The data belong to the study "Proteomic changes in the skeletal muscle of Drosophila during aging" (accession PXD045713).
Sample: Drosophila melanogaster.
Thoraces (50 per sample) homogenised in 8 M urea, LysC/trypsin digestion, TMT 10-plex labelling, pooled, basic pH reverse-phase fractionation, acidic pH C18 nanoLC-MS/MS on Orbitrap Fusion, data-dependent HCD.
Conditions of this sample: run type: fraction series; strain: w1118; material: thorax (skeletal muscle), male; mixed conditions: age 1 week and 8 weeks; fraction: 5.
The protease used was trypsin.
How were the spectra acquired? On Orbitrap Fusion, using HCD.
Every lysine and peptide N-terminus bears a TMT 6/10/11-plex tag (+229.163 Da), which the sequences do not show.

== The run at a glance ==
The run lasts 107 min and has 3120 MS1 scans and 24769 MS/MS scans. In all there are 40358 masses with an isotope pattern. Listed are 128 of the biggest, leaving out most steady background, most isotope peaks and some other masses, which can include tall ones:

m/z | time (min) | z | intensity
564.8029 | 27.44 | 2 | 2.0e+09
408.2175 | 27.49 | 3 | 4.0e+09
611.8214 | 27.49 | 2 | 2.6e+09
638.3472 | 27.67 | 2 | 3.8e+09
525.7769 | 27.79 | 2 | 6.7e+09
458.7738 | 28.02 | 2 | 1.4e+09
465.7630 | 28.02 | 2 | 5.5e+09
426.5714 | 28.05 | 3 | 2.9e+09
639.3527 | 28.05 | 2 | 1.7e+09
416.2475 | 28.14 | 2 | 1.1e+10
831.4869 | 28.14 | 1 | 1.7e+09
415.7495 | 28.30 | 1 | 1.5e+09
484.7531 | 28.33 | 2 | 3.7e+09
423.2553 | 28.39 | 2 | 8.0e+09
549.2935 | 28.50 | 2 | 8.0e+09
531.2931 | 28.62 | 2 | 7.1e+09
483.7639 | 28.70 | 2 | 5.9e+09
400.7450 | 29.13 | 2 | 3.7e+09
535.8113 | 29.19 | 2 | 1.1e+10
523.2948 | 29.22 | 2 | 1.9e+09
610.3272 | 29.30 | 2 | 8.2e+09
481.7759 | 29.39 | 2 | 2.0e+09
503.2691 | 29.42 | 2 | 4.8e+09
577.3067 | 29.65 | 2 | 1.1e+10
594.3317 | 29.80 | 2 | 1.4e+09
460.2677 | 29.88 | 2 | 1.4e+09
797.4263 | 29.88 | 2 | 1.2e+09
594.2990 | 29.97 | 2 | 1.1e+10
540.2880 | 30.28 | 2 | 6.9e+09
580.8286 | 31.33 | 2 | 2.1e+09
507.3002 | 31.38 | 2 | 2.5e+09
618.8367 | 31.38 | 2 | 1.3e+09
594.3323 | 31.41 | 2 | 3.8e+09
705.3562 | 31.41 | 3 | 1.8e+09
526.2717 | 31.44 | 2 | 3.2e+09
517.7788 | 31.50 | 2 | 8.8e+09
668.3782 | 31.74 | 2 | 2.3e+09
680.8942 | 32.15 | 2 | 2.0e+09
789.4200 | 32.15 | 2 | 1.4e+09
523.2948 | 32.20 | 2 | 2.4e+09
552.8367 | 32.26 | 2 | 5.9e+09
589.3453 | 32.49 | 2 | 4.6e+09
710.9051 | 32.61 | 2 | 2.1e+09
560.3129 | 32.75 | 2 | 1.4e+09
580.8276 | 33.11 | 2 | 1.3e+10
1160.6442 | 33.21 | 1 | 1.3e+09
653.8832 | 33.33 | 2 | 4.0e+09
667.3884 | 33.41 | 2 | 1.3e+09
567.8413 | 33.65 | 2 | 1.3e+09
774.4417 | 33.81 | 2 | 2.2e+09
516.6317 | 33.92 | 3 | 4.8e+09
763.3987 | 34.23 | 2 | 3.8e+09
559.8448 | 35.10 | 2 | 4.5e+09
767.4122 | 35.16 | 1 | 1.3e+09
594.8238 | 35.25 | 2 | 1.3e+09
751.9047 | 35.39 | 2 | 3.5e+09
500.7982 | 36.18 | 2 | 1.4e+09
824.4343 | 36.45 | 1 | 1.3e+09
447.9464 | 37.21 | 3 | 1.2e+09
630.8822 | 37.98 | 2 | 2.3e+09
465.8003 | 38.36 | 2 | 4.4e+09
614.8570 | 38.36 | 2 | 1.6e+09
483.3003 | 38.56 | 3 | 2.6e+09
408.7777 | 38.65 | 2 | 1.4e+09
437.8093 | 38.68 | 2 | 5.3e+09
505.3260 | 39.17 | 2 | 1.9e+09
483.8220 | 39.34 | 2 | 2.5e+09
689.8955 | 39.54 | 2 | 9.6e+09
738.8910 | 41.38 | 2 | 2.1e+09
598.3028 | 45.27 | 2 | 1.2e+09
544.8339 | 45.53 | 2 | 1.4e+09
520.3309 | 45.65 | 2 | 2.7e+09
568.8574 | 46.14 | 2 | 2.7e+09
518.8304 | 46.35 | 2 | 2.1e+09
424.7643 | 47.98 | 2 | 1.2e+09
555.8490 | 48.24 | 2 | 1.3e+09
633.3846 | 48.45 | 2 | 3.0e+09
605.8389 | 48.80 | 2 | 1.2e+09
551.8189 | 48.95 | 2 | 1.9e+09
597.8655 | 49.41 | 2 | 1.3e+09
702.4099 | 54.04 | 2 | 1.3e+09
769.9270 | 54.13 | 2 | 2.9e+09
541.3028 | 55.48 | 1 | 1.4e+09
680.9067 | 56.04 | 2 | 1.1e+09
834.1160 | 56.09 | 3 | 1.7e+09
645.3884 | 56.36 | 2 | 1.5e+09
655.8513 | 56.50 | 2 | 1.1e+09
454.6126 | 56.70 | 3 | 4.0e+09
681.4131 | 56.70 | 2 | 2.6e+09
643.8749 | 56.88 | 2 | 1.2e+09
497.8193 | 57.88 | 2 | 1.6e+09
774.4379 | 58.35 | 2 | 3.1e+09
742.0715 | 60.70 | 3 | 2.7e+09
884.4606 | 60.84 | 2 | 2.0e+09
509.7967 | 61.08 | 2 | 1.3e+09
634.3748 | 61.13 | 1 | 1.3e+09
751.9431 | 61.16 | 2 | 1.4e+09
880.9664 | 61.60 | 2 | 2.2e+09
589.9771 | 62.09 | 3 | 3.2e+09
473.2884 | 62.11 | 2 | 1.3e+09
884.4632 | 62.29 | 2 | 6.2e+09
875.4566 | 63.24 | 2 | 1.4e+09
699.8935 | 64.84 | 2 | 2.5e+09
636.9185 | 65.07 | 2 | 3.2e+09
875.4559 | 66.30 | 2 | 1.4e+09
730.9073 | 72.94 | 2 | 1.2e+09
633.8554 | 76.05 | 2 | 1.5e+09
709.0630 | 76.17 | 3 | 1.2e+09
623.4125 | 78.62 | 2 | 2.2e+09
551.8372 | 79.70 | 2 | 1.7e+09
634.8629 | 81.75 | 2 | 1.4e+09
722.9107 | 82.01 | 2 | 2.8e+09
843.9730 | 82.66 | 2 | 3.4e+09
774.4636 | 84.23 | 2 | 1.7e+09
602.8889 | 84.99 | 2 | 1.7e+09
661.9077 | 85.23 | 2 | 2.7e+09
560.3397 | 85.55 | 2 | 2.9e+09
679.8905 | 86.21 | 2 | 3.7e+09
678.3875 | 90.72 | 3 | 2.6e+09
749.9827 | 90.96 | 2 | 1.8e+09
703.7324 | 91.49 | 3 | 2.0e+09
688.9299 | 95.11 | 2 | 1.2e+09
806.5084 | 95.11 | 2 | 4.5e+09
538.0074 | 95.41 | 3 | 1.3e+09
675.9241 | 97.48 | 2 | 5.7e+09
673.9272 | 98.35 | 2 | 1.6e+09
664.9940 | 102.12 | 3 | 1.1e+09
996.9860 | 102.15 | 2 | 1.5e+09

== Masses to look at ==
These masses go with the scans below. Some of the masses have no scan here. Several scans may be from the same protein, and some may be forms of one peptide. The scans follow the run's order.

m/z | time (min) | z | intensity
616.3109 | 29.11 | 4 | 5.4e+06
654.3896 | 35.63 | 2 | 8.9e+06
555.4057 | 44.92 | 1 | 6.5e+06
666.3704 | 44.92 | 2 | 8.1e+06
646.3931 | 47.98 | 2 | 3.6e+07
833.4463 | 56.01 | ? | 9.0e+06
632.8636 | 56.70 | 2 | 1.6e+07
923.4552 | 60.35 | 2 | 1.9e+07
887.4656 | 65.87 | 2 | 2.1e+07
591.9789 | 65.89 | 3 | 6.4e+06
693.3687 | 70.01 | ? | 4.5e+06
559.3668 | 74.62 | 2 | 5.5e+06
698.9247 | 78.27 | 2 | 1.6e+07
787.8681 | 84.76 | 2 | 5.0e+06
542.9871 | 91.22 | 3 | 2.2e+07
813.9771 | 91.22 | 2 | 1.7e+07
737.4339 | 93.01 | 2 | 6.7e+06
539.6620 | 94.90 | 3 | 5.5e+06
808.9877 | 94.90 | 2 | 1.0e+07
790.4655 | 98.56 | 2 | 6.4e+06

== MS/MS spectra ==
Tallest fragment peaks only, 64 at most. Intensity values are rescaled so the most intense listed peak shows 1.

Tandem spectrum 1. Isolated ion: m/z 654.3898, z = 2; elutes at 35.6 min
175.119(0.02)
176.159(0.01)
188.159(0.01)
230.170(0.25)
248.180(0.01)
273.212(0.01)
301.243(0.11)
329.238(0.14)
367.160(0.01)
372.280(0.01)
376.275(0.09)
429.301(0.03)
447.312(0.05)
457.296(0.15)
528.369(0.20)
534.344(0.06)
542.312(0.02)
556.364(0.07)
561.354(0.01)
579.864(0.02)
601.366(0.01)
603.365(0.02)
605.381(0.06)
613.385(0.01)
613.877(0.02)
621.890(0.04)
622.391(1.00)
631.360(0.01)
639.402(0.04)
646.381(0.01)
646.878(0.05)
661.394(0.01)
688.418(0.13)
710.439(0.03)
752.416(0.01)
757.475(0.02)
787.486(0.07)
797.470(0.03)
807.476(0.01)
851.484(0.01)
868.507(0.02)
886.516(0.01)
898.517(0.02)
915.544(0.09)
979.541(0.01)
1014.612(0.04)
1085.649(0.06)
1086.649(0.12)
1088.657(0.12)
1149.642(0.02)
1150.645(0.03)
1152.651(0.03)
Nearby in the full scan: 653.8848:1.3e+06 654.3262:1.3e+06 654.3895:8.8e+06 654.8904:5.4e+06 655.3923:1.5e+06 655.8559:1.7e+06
Best candidate: VQVM(ox)ASAK, 0.99
Ions assigned: 376.275 -> y1; 447.312 -> y2; 534.344 -> y3; 605.381 -> y4; 752.416 -> y5; 851.484 -> y6; 979.541 -> y7; 329.238 -> b1; 457.296 -> b2; 556.364 -> b3; 688.418 -> y5-64; 787.486 -> y6-64; 915.544 -> y7-64; 639.402 -> b4-64; 710.439 -> b5-64; 797.470 -> b6-64; 868.507 -> b7-64; 301.243 -> a1; 429.301 -> a2; 528.369 -> a3; 622.391 -> precursor-64^2; 230.170 -> tag ion

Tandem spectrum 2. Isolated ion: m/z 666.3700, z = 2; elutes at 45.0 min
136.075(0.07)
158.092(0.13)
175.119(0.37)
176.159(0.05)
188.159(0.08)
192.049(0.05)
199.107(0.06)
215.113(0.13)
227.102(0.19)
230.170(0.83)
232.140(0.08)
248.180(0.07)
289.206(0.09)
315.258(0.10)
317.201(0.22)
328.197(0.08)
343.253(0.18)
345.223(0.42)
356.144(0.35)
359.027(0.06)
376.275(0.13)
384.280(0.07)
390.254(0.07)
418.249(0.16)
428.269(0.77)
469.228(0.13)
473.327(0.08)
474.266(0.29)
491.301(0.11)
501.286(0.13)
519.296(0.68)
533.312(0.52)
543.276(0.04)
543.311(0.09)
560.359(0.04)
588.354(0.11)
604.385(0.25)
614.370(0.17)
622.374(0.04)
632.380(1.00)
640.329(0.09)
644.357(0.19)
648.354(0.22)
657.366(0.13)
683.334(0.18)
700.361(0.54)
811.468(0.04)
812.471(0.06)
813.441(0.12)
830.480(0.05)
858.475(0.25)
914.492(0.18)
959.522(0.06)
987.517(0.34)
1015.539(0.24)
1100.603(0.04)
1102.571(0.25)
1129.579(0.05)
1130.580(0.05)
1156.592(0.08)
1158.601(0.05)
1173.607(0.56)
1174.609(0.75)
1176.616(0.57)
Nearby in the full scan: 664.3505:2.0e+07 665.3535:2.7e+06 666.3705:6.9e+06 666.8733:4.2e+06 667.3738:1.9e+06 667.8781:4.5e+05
Best candidate: STTIPEELGR, 0.99
Ions assigned: 175.119 -> y1; 232.140 -> y2; 345.223 -> y3; 474.266 -> y4; 700.361 -> y6; 813.441 -> y7; 914.492 -> y8; 1015.539 -> y9; 317.201 -> b1; 418.249 -> b2; 519.296 -> b3; 632.380 -> b4; 858.475 -> b6; 987.517 -> b7; 1100.603 -> b8; 158.092 -> y1-17; 215.113 -> y2-17; 328.197 -> y3-17; 683.334 -> y6-17; 501.286 -> b3-18; 614.370 -> b4-18; 289.206 -> a1; 390.254 -> a2; 491.301 -> a3; 604.385 -> a4; 830.480 -> a6; 959.522 -> a7; 657.366 -> precursor-18^2; 199.107 -> PE-28 internal; 227.102 -> PE internal; 356.144 -> PEE internal; 469.228 -> IPEE internal; 230.170 -> tag ion

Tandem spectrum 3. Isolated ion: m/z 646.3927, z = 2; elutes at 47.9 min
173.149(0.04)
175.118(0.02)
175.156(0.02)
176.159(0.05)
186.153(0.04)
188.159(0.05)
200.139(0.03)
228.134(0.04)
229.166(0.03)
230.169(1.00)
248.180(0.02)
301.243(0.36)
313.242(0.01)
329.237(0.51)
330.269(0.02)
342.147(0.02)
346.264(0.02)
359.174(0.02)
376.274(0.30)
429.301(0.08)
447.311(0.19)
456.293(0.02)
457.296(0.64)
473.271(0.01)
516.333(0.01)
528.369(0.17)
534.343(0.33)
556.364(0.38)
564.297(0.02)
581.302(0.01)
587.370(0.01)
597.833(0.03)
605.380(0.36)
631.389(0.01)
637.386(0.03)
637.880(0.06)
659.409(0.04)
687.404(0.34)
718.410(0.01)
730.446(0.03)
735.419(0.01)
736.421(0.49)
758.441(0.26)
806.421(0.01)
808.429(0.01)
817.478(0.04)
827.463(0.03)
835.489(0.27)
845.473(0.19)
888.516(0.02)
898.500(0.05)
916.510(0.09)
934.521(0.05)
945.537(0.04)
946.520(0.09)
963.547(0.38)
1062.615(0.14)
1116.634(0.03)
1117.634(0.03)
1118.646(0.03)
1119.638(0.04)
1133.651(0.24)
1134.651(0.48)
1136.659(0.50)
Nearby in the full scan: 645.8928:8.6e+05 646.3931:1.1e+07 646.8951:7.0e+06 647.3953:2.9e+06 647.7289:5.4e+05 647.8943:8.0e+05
Relative to scan 1, this peptide measures about 15.99 Da lighter. The peaks in common include that scan's b1, b2, b3, y1, y2, y3 and y4. Moved by the same mass: that scan's y5 to 736.421, y6 to 835.489, y7 to 963.547.
Best candidate: VQVMASAK, 0.99
Ions assigned: 376.274 -> y1; 447.311 -> y2; 534.343 -> y3; 605.380 -> y4; 736.421 -> y5; 835.489 -> y6; 963.547 -> y7; 329.237 -> b1; 457.296 -> b2; 556.364 -> b3; 687.404 -> b4; 758.441 -> b5; 845.473 -> b6; 916.510 -> b7; 516.333 -> y3-18; 587.370 -> y4-18; 718.410 -> y5-18; 817.478 -> y6-18; 945.537 -> y7-18; 946.520 -> y7-17; 473.271 -> y7-18^2; 827.463 -> b6-18; 898.500 -> b7-18; 301.243 -> a1; 429.301 -> a2; 528.369 -> a3; 659.409 -> a4; 730.446 -> a5; 888.516 -> a7; 637.386 -> precursor-18^2; 637.880 -> precursor-17^2; 200.139 -> QV-28 internal; 228.134 -> QV internal; 359.174 -> QVM internal; 230.169 -> tag ion

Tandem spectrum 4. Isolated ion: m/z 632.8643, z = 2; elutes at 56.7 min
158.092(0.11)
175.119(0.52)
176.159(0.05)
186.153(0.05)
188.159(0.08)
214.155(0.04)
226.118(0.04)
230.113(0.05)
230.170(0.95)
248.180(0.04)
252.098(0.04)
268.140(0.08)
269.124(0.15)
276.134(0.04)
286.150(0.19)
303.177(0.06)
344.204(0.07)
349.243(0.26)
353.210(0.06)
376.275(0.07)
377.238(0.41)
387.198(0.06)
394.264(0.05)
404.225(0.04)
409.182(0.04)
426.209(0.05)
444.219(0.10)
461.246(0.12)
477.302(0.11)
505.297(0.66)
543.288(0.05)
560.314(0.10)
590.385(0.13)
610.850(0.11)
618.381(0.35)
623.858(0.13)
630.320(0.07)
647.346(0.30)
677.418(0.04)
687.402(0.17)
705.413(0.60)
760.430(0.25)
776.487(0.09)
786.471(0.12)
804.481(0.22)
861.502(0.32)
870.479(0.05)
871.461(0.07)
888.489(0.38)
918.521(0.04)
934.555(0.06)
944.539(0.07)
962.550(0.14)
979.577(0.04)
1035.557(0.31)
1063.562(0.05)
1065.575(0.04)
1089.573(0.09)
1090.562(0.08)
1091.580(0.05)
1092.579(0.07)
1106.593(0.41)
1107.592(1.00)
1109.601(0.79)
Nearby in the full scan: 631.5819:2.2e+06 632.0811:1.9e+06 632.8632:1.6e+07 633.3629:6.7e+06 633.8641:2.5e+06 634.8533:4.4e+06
Best candidate: FQISVGTQR, 0.99
Ions assigned: 175.119 -> y1; 303.177 -> y2; 404.225 -> y3; 461.246 -> y4; 560.314 -> y5; 647.346 -> y6; 760.430 -> y7; 888.489 -> y8; 377.238 -> b1; 505.297 -> b2; 618.381 -> b3; 705.413 -> b4; 804.481 -> b5; 861.502 -> b6; 962.550 -> b7; 158.092 -> y1-17; 286.150 -> y2-17; 387.198 -> y3-17; 444.219 -> y4-17; 543.288 -> y5-17; 630.320 -> y6-17; 870.479 -> y8-18; 871.461 -> y8-17; 687.402 -> b4-18; 786.471 -> b5-18; 944.539 -> b7-18; 349.243 -> a1; 477.302 -> a2; 590.385 -> a3; 677.418 -> a4; 776.487 -> a5; 934.555 -> a7; 623.858 -> precursor-18^2; 230.113 -> TQ internal; 230.170 -> tag ion

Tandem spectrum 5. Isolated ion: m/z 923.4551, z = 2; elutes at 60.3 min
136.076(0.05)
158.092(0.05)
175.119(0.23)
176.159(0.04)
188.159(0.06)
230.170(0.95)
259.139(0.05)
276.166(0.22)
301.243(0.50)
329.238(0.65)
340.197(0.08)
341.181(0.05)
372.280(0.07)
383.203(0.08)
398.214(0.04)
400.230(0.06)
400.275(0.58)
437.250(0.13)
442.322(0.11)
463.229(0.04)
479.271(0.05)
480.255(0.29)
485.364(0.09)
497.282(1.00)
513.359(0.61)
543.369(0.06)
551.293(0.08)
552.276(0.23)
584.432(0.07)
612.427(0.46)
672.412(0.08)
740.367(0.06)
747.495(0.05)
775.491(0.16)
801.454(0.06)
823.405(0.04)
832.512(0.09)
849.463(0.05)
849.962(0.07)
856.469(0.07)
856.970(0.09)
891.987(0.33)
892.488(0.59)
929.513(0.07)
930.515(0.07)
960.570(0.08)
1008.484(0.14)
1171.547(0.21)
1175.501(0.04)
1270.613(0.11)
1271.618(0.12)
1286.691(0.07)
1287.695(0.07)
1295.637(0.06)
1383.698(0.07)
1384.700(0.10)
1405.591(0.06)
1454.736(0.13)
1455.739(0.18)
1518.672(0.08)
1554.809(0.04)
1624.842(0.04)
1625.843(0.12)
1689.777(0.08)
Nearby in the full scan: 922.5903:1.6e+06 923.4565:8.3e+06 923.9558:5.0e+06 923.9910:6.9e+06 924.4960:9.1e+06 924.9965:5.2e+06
Best candidate: VLTEEQYSDFETR, 0.99
Ions assigned: 175.119 -> y1; 276.166 -> y2; 552.276 -> y4; 329.238 -> b1; 442.322 -> b2; 543.369 -> b3; 672.412 -> b4; 801.454 -> b5; 929.513 -> b6; 158.092 -> y1-17; 259.139 -> y2-17; 301.243 -> a1; 136.076 -> Y immonium; 230.170 -> tag ion; 930.515 -> b6 isotope
Looks chimeric with: VALVYGQM(ox)NEPPGAR (2+), giving 400.230 -> y4; 400.275 -> b2; 497.282 -> y5; 513.359 -> b3; 612.427 -> b4; 740.367 -> y7; 775.491 -> b5; 832.512 -> b6; 960.570 -> b7

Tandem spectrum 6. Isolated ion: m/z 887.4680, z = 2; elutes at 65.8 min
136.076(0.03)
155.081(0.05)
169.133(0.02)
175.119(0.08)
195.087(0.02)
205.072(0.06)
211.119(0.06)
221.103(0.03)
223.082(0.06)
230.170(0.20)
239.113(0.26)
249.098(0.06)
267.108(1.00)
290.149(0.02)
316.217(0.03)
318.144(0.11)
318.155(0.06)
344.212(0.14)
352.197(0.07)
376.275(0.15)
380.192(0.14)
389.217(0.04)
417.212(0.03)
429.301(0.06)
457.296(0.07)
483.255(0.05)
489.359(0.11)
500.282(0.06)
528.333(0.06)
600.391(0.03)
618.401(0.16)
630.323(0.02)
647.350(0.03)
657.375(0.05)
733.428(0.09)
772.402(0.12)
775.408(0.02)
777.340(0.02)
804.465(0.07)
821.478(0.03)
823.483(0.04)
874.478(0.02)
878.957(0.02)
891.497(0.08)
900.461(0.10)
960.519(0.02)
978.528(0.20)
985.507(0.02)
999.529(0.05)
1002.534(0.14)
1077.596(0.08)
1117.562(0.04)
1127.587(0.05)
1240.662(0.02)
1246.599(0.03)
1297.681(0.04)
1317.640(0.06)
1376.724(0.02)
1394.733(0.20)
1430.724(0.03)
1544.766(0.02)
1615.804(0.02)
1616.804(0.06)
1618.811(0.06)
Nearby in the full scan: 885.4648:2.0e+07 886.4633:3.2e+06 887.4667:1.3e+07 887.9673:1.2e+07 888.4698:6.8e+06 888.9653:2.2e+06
Best candidate: NIAEDQVQFPVER, 0.99
Ions assigned: 175.119 -> y1; 500.282 -> y4; 647.350 -> y5; 775.408 -> y6; 874.478 -> y7; 1002.534 -> y8; 1117.562 -> y9; 1246.599 -> y10; 1317.640 -> y11; 1430.724 -> y12; 344.212 -> b1; 457.296 -> b2; 528.333 -> b3; 657.375 -> b4; 772.402 -> b5; 900.461 -> b6; 999.529 -> b7; 1127.587 -> b8; 483.255 -> y4-17; 630.323 -> y5-17; 985.507 -> y8-17; 316.217 -> a1; 429.301 -> a2; 878.957 -> precursor-17^2; 230.170 -> tag ion

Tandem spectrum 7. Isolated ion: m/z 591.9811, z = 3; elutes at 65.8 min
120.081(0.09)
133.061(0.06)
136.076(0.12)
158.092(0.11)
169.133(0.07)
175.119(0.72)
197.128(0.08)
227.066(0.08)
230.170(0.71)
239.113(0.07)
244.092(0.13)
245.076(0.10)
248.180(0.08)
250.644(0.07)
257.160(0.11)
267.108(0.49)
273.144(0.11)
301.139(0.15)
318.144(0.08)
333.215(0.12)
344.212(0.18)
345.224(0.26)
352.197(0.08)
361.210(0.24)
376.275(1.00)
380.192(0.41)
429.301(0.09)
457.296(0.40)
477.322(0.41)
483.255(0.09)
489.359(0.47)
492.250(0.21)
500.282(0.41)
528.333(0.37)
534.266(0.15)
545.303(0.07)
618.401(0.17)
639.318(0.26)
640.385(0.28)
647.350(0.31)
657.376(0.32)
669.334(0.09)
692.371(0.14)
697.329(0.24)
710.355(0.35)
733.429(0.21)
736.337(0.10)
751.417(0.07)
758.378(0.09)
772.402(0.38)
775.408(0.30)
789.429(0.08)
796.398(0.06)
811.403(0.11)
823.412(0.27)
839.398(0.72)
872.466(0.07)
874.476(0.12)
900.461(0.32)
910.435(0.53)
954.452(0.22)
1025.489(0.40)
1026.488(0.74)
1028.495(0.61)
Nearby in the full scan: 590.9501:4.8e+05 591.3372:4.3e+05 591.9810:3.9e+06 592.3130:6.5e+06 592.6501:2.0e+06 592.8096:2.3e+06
The same neutral mass as scan 6, in a different charge state and at about the same time. Shared peaks include scan 6's b4, b5, b6, y1, y4, y5, y6 and y7.
Best candidate: NIAEDQVQFPVER, 0.99
Ions assigned: 175.119 -> y1; 500.282 -> y4; 250.644 -> y4^2; 647.350 -> y5; 775.408 -> y6; 874.476 -> y7; 344.212 -> b1; 457.296 -> b2; 528.333 -> b3; 657.376 -> b4; 772.402 -> b5; 900.461 -> b6; 158.092 -> y1-17; 483.255 -> y4-17; 758.378 -> y6-17; 429.301 -> a2; 872.466 -> a6; 120.081 -> F immonium; 230.170 -> tag ion

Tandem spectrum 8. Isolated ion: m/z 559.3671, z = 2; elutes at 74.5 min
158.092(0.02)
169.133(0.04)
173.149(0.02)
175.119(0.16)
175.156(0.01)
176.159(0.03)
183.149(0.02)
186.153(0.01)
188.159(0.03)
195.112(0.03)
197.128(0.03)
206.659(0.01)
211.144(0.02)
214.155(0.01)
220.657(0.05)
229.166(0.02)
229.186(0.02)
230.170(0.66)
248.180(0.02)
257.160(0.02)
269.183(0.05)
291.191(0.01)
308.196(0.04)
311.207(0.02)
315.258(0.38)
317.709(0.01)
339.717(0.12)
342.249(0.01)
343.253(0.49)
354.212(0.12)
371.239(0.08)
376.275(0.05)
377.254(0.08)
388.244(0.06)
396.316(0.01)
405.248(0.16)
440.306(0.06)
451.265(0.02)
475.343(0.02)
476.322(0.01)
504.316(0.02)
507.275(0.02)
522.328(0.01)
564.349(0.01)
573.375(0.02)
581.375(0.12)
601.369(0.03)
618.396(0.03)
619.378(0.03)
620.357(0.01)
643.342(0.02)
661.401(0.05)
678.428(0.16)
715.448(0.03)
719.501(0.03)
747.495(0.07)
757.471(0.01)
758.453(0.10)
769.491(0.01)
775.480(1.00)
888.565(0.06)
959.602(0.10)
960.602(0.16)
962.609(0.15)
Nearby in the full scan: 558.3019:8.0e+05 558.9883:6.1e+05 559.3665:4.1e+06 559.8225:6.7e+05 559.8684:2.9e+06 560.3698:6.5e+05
Best candidate: LPPPIPVR, 0.95
Ions assigned: 175.119 -> y1; 371.239 -> y3; 581.375 -> y5; 291.191 -> y5^2; 678.428 -> y6; 339.717 -> y6^2; 775.480 -> y7; 388.244 -> y7^2; 343.253 -> b1; 440.306 -> b2; 747.495 -> b5; 158.092 -> y1-17; 257.160 -> y2-17; 354.212 -> y3-17; 564.349 -> y5-17; 661.401 -> y6-17; 758.453 -> y7-17; 315.258 -> a1; 719.501 -> a5; 169.133 -> PV-28 internal; 183.149 -> PI-28 internal; 195.112 -> PP internal; 197.128 -> PV internal; 211.144 -> PI internal; 308.196 -> PPI internal; 405.248 -> PPPI internal; 504.316 -> PPIPV internal; 601.369 -> PPPIPV internal; 230.170 -> tag ion

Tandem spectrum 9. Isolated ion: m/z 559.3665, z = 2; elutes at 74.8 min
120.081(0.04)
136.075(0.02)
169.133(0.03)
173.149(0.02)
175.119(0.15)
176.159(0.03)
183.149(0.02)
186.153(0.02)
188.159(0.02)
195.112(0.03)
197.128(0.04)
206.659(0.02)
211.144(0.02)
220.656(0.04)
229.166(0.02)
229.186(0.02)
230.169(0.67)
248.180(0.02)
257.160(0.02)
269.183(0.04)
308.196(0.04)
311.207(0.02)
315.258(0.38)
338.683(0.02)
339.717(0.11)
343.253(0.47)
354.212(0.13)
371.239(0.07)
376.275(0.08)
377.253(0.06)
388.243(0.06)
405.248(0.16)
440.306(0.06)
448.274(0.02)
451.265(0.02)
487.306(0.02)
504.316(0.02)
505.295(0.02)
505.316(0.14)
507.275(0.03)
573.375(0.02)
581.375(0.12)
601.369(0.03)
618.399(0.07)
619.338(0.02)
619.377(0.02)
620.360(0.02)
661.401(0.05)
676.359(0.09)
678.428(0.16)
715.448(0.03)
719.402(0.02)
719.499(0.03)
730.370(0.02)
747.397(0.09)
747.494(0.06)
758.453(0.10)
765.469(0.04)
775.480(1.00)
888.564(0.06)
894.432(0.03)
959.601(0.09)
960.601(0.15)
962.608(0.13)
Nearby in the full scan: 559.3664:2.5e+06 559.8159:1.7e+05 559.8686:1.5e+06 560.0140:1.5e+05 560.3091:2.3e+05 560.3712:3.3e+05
The same precursor as scan 8 and at about the same time. Shared peaks include scan 8's b5, y1, y3, y5, y6, y6^2, y7 and y7^2.
Best candidate: LPPPIPVR, 0.99
Ions assigned: 175.119 -> y1; 371.239 -> y3; 581.375 -> y5; 678.428 -> y6; 339.717 -> y6^2; 775.480 -> y7; 388.243 -> y7^2; 343.253 -> b1; 440.306 -> b2; 747.494 -> b5; 257.160 -> y2-17; 354.212 -> y3-17; 661.401 -> y6-17; 758.453 -> y7-17; 315.258 -> a1; 719.499 -> a5; 169.133 -> PV-28 internal; 183.149 -> PI-28 internal; 195.112 -> PP internal; 197.128 -> PV internal; 211.144 -> PI internal; 308.196 -> PPI internal; 405.248 -> PPPI internal; 504.316 -> PPIPV internal; 601.369 -> PPPIPV internal; 230.169 -> tag ion

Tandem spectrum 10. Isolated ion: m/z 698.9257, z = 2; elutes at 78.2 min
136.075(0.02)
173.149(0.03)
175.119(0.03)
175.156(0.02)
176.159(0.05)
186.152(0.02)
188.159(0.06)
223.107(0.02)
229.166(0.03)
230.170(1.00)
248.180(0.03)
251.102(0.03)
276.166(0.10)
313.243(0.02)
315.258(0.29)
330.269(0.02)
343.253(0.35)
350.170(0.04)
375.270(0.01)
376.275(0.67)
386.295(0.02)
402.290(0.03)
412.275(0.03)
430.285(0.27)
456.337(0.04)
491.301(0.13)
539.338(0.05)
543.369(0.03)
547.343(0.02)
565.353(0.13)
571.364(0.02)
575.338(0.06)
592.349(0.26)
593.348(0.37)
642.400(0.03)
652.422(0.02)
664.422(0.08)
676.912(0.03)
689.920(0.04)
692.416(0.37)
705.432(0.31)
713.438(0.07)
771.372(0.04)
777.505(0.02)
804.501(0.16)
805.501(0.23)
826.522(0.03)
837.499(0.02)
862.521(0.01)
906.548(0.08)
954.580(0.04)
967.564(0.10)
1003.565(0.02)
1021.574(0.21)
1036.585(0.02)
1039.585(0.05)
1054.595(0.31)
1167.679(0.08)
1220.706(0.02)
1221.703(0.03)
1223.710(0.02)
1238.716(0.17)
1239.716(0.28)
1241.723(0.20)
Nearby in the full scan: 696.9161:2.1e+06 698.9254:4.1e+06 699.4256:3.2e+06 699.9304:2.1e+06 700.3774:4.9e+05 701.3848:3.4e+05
Best candidate: ISYVLTDK, 0.99
Ions assigned: 376.275 -> y1; 491.301 -> y2; 592.349 -> y3; 705.432 -> y4; 804.501 -> y5; 967.564 -> y6; 1054.595 -> y7; 343.253 -> b1; 430.285 -> b2; 593.348 -> b3; 692.416 -> b4; 805.501 -> b5; 906.548 -> b6; 1021.574 -> b7; 1036.585 -> y7-18; 412.275 -> b2-18; 575.338 -> b3-18; 1003.565 -> b7-18; 315.258 -> a1; 402.290 -> a2; 565.353 -> a3; 664.422 -> a4; 777.505 -> a5; 689.920 -> precursor-18^2; 223.107 -> SY-28 internal; 251.102 -> SY internal; 350.170 -> SYV internal; 136.075 -> Y immonium; 230.170 -> tag ion

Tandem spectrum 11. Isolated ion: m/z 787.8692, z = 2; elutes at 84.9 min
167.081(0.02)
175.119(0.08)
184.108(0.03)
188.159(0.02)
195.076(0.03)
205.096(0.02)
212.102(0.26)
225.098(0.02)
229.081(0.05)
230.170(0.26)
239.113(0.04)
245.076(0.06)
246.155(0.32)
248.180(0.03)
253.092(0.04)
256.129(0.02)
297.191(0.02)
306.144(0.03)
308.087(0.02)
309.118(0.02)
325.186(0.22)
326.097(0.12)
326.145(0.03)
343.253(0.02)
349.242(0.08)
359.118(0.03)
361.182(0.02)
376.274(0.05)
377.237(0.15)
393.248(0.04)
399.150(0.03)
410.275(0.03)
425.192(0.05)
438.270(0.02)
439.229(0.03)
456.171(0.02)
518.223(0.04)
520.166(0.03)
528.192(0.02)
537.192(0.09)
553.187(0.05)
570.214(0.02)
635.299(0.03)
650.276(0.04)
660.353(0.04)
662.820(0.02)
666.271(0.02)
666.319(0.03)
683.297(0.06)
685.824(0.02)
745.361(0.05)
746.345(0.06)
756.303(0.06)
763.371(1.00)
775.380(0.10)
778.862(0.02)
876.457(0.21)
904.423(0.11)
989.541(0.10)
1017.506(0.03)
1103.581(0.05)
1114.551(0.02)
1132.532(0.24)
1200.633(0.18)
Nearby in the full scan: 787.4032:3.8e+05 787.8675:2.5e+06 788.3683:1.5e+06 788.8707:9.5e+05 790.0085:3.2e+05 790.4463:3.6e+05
Best candidate: FPGEDELDHTW, 0.99
Ions assigned: 205.096 -> y1; 306.144 -> y2; 377.237 -> b1; 660.353 -> b4; 775.380 -> b5; 904.423 -> b6; 1017.506 -> b7; 1132.532 -> b8; 635.299 -> b9^2; 685.824 -> b10^2; 425.192 -> y3-18; 349.242 -> a1; 778.862 -> precursor-18^2; 230.170 -> tag ion

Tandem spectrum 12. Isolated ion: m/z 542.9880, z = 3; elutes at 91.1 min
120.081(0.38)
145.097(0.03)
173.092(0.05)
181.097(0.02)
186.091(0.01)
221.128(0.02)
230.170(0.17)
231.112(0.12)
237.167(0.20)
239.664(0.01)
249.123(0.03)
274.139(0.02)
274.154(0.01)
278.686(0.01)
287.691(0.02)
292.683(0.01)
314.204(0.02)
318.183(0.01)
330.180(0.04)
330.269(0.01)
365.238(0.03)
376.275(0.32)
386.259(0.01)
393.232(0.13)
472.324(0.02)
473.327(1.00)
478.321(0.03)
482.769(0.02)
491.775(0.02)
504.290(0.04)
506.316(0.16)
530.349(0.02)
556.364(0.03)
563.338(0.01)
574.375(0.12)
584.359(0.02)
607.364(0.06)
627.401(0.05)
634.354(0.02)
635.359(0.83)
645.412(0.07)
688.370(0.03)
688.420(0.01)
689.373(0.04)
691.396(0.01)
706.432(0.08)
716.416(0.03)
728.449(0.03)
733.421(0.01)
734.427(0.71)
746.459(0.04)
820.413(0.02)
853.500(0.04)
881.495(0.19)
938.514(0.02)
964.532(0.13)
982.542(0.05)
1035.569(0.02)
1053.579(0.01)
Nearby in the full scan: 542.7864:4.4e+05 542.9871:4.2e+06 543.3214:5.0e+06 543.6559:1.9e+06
Best candidate: YIEVFTATPK, 0.99
Ions assigned: 376.275 -> y1; 473.327 -> y2; 237.167 -> y2^2; 574.375 -> y3; 287.691 -> y3^2; 645.412 -> y4; 746.459 -> y5; 393.232 -> b1; 506.316 -> b2; 635.359 -> b3; 734.427 -> b4; 881.495 -> b5; 982.542 -> b6; 1053.579 -> b7; 556.364 -> y3-18; 278.686 -> y3-18^2; 627.401 -> y4-18; 314.204 -> y4-18^2; 728.449 -> y5-18; 716.416 -> b4-18; 964.532 -> b6-18; 1035.569 -> b7-18; 365.238 -> a1; 478.321 -> a2; 607.364 -> a3; 706.432 -> a4; 853.500 -> a5; 145.097 -> TA-28 internal; 173.092 -> TA internal; 221.128 -> FT-28 internal; 231.112 -> FT-18 internal; 249.123 -> FT internal; 274.139 -> TAT internal; 120.081 -> F immonium; 230.170 -> tag ion

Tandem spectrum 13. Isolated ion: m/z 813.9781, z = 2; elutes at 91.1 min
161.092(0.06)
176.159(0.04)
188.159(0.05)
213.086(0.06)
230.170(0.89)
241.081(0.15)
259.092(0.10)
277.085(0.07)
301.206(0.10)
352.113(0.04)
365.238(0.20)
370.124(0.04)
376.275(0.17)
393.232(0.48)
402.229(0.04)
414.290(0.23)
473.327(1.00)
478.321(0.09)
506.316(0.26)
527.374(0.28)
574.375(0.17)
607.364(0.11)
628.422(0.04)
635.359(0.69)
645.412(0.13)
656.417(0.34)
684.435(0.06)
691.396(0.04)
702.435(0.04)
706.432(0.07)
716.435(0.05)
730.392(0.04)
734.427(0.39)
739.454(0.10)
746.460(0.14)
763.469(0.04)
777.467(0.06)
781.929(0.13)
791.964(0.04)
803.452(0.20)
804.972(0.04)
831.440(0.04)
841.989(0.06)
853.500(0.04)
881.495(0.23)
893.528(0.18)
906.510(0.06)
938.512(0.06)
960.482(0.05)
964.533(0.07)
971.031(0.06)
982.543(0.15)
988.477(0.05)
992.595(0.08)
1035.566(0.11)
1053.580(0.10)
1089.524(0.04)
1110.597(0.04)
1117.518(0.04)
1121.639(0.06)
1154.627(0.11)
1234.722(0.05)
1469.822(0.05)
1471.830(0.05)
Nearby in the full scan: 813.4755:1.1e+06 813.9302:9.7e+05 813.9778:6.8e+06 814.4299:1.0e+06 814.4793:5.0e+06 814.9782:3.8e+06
The same neutral mass as scan 12, at another charge and at about the same time. Recurring here: that scan's b5, b6, b7, y1, y2, y3, y4 and y5.
Best candidate: YIEVFTATPK, 0.99
Ions assigned: 376.275 -> y1; 473.327 -> y2; 574.375 -> y3; 645.412 -> y4; 746.460 -> y5; 893.528 -> y6; 992.595 -> y7; 1121.639 -> y8; 1234.722 -> y9; 393.232 -> b1; 506.316 -> b2; 635.359 -> b3; 734.427 -> b4; 881.495 -> b5; 982.543 -> b6; 1053.580 -> b7; 1154.627 -> b8; 964.533 -> b6-18; 1035.566 -> b7-18; 365.238 -> a1; 478.321 -> a2; 607.364 -> a3; 706.432 -> a4; 853.500 -> a5; 804.972 -> precursor-18^2; 230.170 -> tag ion

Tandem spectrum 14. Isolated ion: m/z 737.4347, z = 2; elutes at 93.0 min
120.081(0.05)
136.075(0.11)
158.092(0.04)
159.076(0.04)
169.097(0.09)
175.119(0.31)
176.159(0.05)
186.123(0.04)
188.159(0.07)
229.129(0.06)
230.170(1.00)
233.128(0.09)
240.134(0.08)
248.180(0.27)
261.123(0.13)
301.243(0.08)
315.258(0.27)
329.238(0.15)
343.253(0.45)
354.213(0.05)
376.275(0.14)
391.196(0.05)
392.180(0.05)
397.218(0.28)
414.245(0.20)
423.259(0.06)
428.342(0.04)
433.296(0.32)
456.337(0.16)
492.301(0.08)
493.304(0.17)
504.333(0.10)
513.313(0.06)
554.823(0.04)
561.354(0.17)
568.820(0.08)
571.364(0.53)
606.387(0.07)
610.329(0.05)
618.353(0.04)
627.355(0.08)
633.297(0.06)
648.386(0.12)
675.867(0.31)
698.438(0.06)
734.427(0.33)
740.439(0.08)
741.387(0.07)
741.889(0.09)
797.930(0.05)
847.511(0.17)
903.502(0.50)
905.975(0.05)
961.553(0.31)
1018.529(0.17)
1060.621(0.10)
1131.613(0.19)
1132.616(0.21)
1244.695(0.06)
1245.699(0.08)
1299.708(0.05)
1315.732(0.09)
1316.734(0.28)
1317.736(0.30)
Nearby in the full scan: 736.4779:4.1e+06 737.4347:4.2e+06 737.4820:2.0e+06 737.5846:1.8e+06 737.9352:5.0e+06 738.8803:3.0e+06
Best candidate: LIDYINVPAAR, 0.99
Ions assigned: 175.119 -> y1; 414.245 -> y4; 513.313 -> y5; 627.355 -> y6; 740.439 -> y7; 903.502 -> y8; 1018.529 -> y9; 1131.613 -> y10; 343.253 -> b1; 456.337 -> b2; 571.364 -> b3; 734.427 -> b4; 847.511 -> b5; 961.553 -> b6; 1060.621 -> b7; 158.092 -> y1-17; 229.129 -> y2-17; 397.218 -> y4-17; 610.329 -> y6-17; 315.258 -> a1; 428.342 -> a2; 169.097 -> PA internal; 240.134 -> PAA internal; 391.196 -> YIN internal; 392.180 -> IDY internal; 136.075 -> Y immonium; 230.170 -> tag ion; 1132.616 -> y10 isotope

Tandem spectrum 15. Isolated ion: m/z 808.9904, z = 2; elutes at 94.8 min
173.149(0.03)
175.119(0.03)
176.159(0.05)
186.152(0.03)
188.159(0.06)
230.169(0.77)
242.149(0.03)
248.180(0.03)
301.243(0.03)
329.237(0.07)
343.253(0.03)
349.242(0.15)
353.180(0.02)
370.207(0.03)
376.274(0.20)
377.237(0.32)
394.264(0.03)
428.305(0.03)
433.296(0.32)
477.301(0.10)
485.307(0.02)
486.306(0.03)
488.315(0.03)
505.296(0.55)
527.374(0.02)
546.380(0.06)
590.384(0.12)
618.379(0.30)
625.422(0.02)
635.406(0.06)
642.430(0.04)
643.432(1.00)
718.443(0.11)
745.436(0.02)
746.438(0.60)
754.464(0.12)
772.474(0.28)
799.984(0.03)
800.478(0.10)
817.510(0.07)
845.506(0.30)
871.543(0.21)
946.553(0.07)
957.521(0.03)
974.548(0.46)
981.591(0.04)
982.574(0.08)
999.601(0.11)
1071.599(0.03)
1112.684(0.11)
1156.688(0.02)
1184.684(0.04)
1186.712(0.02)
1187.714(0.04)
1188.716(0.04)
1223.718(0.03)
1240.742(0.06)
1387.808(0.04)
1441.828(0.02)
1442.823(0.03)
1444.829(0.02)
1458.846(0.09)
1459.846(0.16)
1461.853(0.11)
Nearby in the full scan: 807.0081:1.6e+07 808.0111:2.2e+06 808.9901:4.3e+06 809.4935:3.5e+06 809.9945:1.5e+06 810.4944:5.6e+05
Best candidate: FQLQVEPLGK, 0.99
Ions assigned: 376.274 -> y1; 433.296 -> y2; 546.380 -> y3; 643.432 -> y4; 772.474 -> y5; 871.543 -> y6; 999.601 -> y7; 1112.684 -> y8; 1240.742 -> y9; 377.237 -> b1; 505.296 -> b2; 618.379 -> b3; 746.438 -> b4; 845.506 -> b5; 974.548 -> b6; 1071.599 -> b7; 1184.684 -> b8; 625.422 -> y4-18; 754.464 -> y5-18; 981.591 -> y7-18; 982.574 -> y7-17; 957.521 -> b6-17; 349.242 -> a1; 477.301 -> a2; 590.384 -> a3; 718.443 -> a4; 817.510 -> a5; 946.553 -> a6; 1156.688 -> a8; 799.984 -> precursor-18^2; 800.478 -> precursor-17^2; 242.149 -> QL internal; 370.207 -> QLQ internal; 230.169 -> tag ion

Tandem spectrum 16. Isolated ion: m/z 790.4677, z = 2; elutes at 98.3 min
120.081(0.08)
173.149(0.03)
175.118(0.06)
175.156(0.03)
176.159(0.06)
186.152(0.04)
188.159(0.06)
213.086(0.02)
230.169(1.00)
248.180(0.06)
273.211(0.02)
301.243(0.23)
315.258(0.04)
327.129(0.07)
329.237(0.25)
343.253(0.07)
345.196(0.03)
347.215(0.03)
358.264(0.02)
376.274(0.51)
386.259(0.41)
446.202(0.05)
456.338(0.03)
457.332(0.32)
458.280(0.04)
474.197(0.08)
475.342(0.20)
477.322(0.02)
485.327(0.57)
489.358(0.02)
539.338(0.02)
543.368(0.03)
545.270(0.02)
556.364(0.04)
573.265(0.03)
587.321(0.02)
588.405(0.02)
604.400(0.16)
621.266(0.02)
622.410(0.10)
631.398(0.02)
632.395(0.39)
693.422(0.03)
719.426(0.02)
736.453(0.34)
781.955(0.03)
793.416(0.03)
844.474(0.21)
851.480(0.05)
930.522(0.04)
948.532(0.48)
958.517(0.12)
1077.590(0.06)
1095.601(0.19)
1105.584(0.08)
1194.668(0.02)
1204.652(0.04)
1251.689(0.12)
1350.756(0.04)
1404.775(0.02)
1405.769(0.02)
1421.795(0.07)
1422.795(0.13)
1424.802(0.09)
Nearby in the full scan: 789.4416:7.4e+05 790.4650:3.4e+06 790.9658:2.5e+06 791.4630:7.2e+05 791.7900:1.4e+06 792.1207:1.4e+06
Best candidate: VGVFPDNFVK, 0.99
Ions assigned: 376.274 -> y1; 475.342 -> y2; 622.410 -> y3; 736.453 -> y4; 851.480 -> y5; 948.532 -> y6; 1095.601 -> y7; 1194.668 -> y8; 1251.689 -> y9; 329.237 -> b1; 386.259 -> b2; 485.327 -> b3; 632.395 -> b4; 844.474 -> b6; 958.517 -> b7; 1105.584 -> b8; 1204.652 -> b9; 604.400 -> y3-18; 719.426 -> y4-17; 930.522 -> y6-18; 1077.590 -> y7-18; 301.243 -> a1; 358.264 -> a2; 457.332 -> a3; 781.955 -> precursor-17^2; 213.086 -> PD internal; 327.129 -> PDN internal; 474.197 -> FPDN internal; 573.265 -> PDNFV internal; 120.081 -> F immonium; 230.169 -> tag ion

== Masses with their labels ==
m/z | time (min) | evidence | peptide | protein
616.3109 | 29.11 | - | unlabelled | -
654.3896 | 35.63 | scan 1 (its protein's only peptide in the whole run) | VQVM(ox)ASAK | Aats-lys-RC (rests on one peptide)
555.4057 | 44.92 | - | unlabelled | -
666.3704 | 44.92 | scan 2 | STTIPEELGR | Phospholipid-transporting ATPase (Q9VK06)
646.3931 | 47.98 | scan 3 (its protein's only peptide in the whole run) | VQVMASAK | Aats-lys-RC (rests on one peptide)
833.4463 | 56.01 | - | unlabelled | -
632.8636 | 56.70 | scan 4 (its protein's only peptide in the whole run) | FQISVGTQR | mesh (rests on one peptide)
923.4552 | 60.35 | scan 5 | VLTEEQYSDFETR | Phospholipid-transporting ATPase (Q9VK06)
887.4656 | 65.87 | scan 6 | NIAEDQVQFPVER | Alpha-mannosidase (Q29QV3)
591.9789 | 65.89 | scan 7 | NIAEDQVQFPVER | Alpha-mannosidase (Q29QV3)
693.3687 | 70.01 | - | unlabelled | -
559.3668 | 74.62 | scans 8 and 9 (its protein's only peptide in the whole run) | LPPPIPVR | OtopLc (rests on one peptide)
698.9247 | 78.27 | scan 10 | ISYVLTDK | Phospholipid-transporting ATPase (Q9VK06)
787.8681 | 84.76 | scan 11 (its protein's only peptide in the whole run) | FPGEDELDHTW | GEO08281p1 (Q9VFI3) (rests on one peptide)
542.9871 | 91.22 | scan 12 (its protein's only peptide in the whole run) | YIEVFTATPK | glo (rests on one peptide)
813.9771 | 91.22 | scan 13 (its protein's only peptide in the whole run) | YIEVFTATPK | glo (rests on one peptide)
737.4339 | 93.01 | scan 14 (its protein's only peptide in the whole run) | LIDYINVPAAR | rb-RA (rests on one peptide)
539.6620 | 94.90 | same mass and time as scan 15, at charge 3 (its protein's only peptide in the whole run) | FQLQVEPLGK | Tpc1 (rests on one peptide)
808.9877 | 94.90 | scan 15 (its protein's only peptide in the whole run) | FQLQVEPLGK | Tpc1 (rests on one peptide)
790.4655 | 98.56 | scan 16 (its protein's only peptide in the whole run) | VGVFPDNFVK | cindr (rests on one peptide)

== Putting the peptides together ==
- Scans 2, 5 and 10: 3 peptides of Phospholipid-transporting ATPase (CG6263, Q9VK06). These scans cover residues 551-568 and 815-827 of its 1256 residues.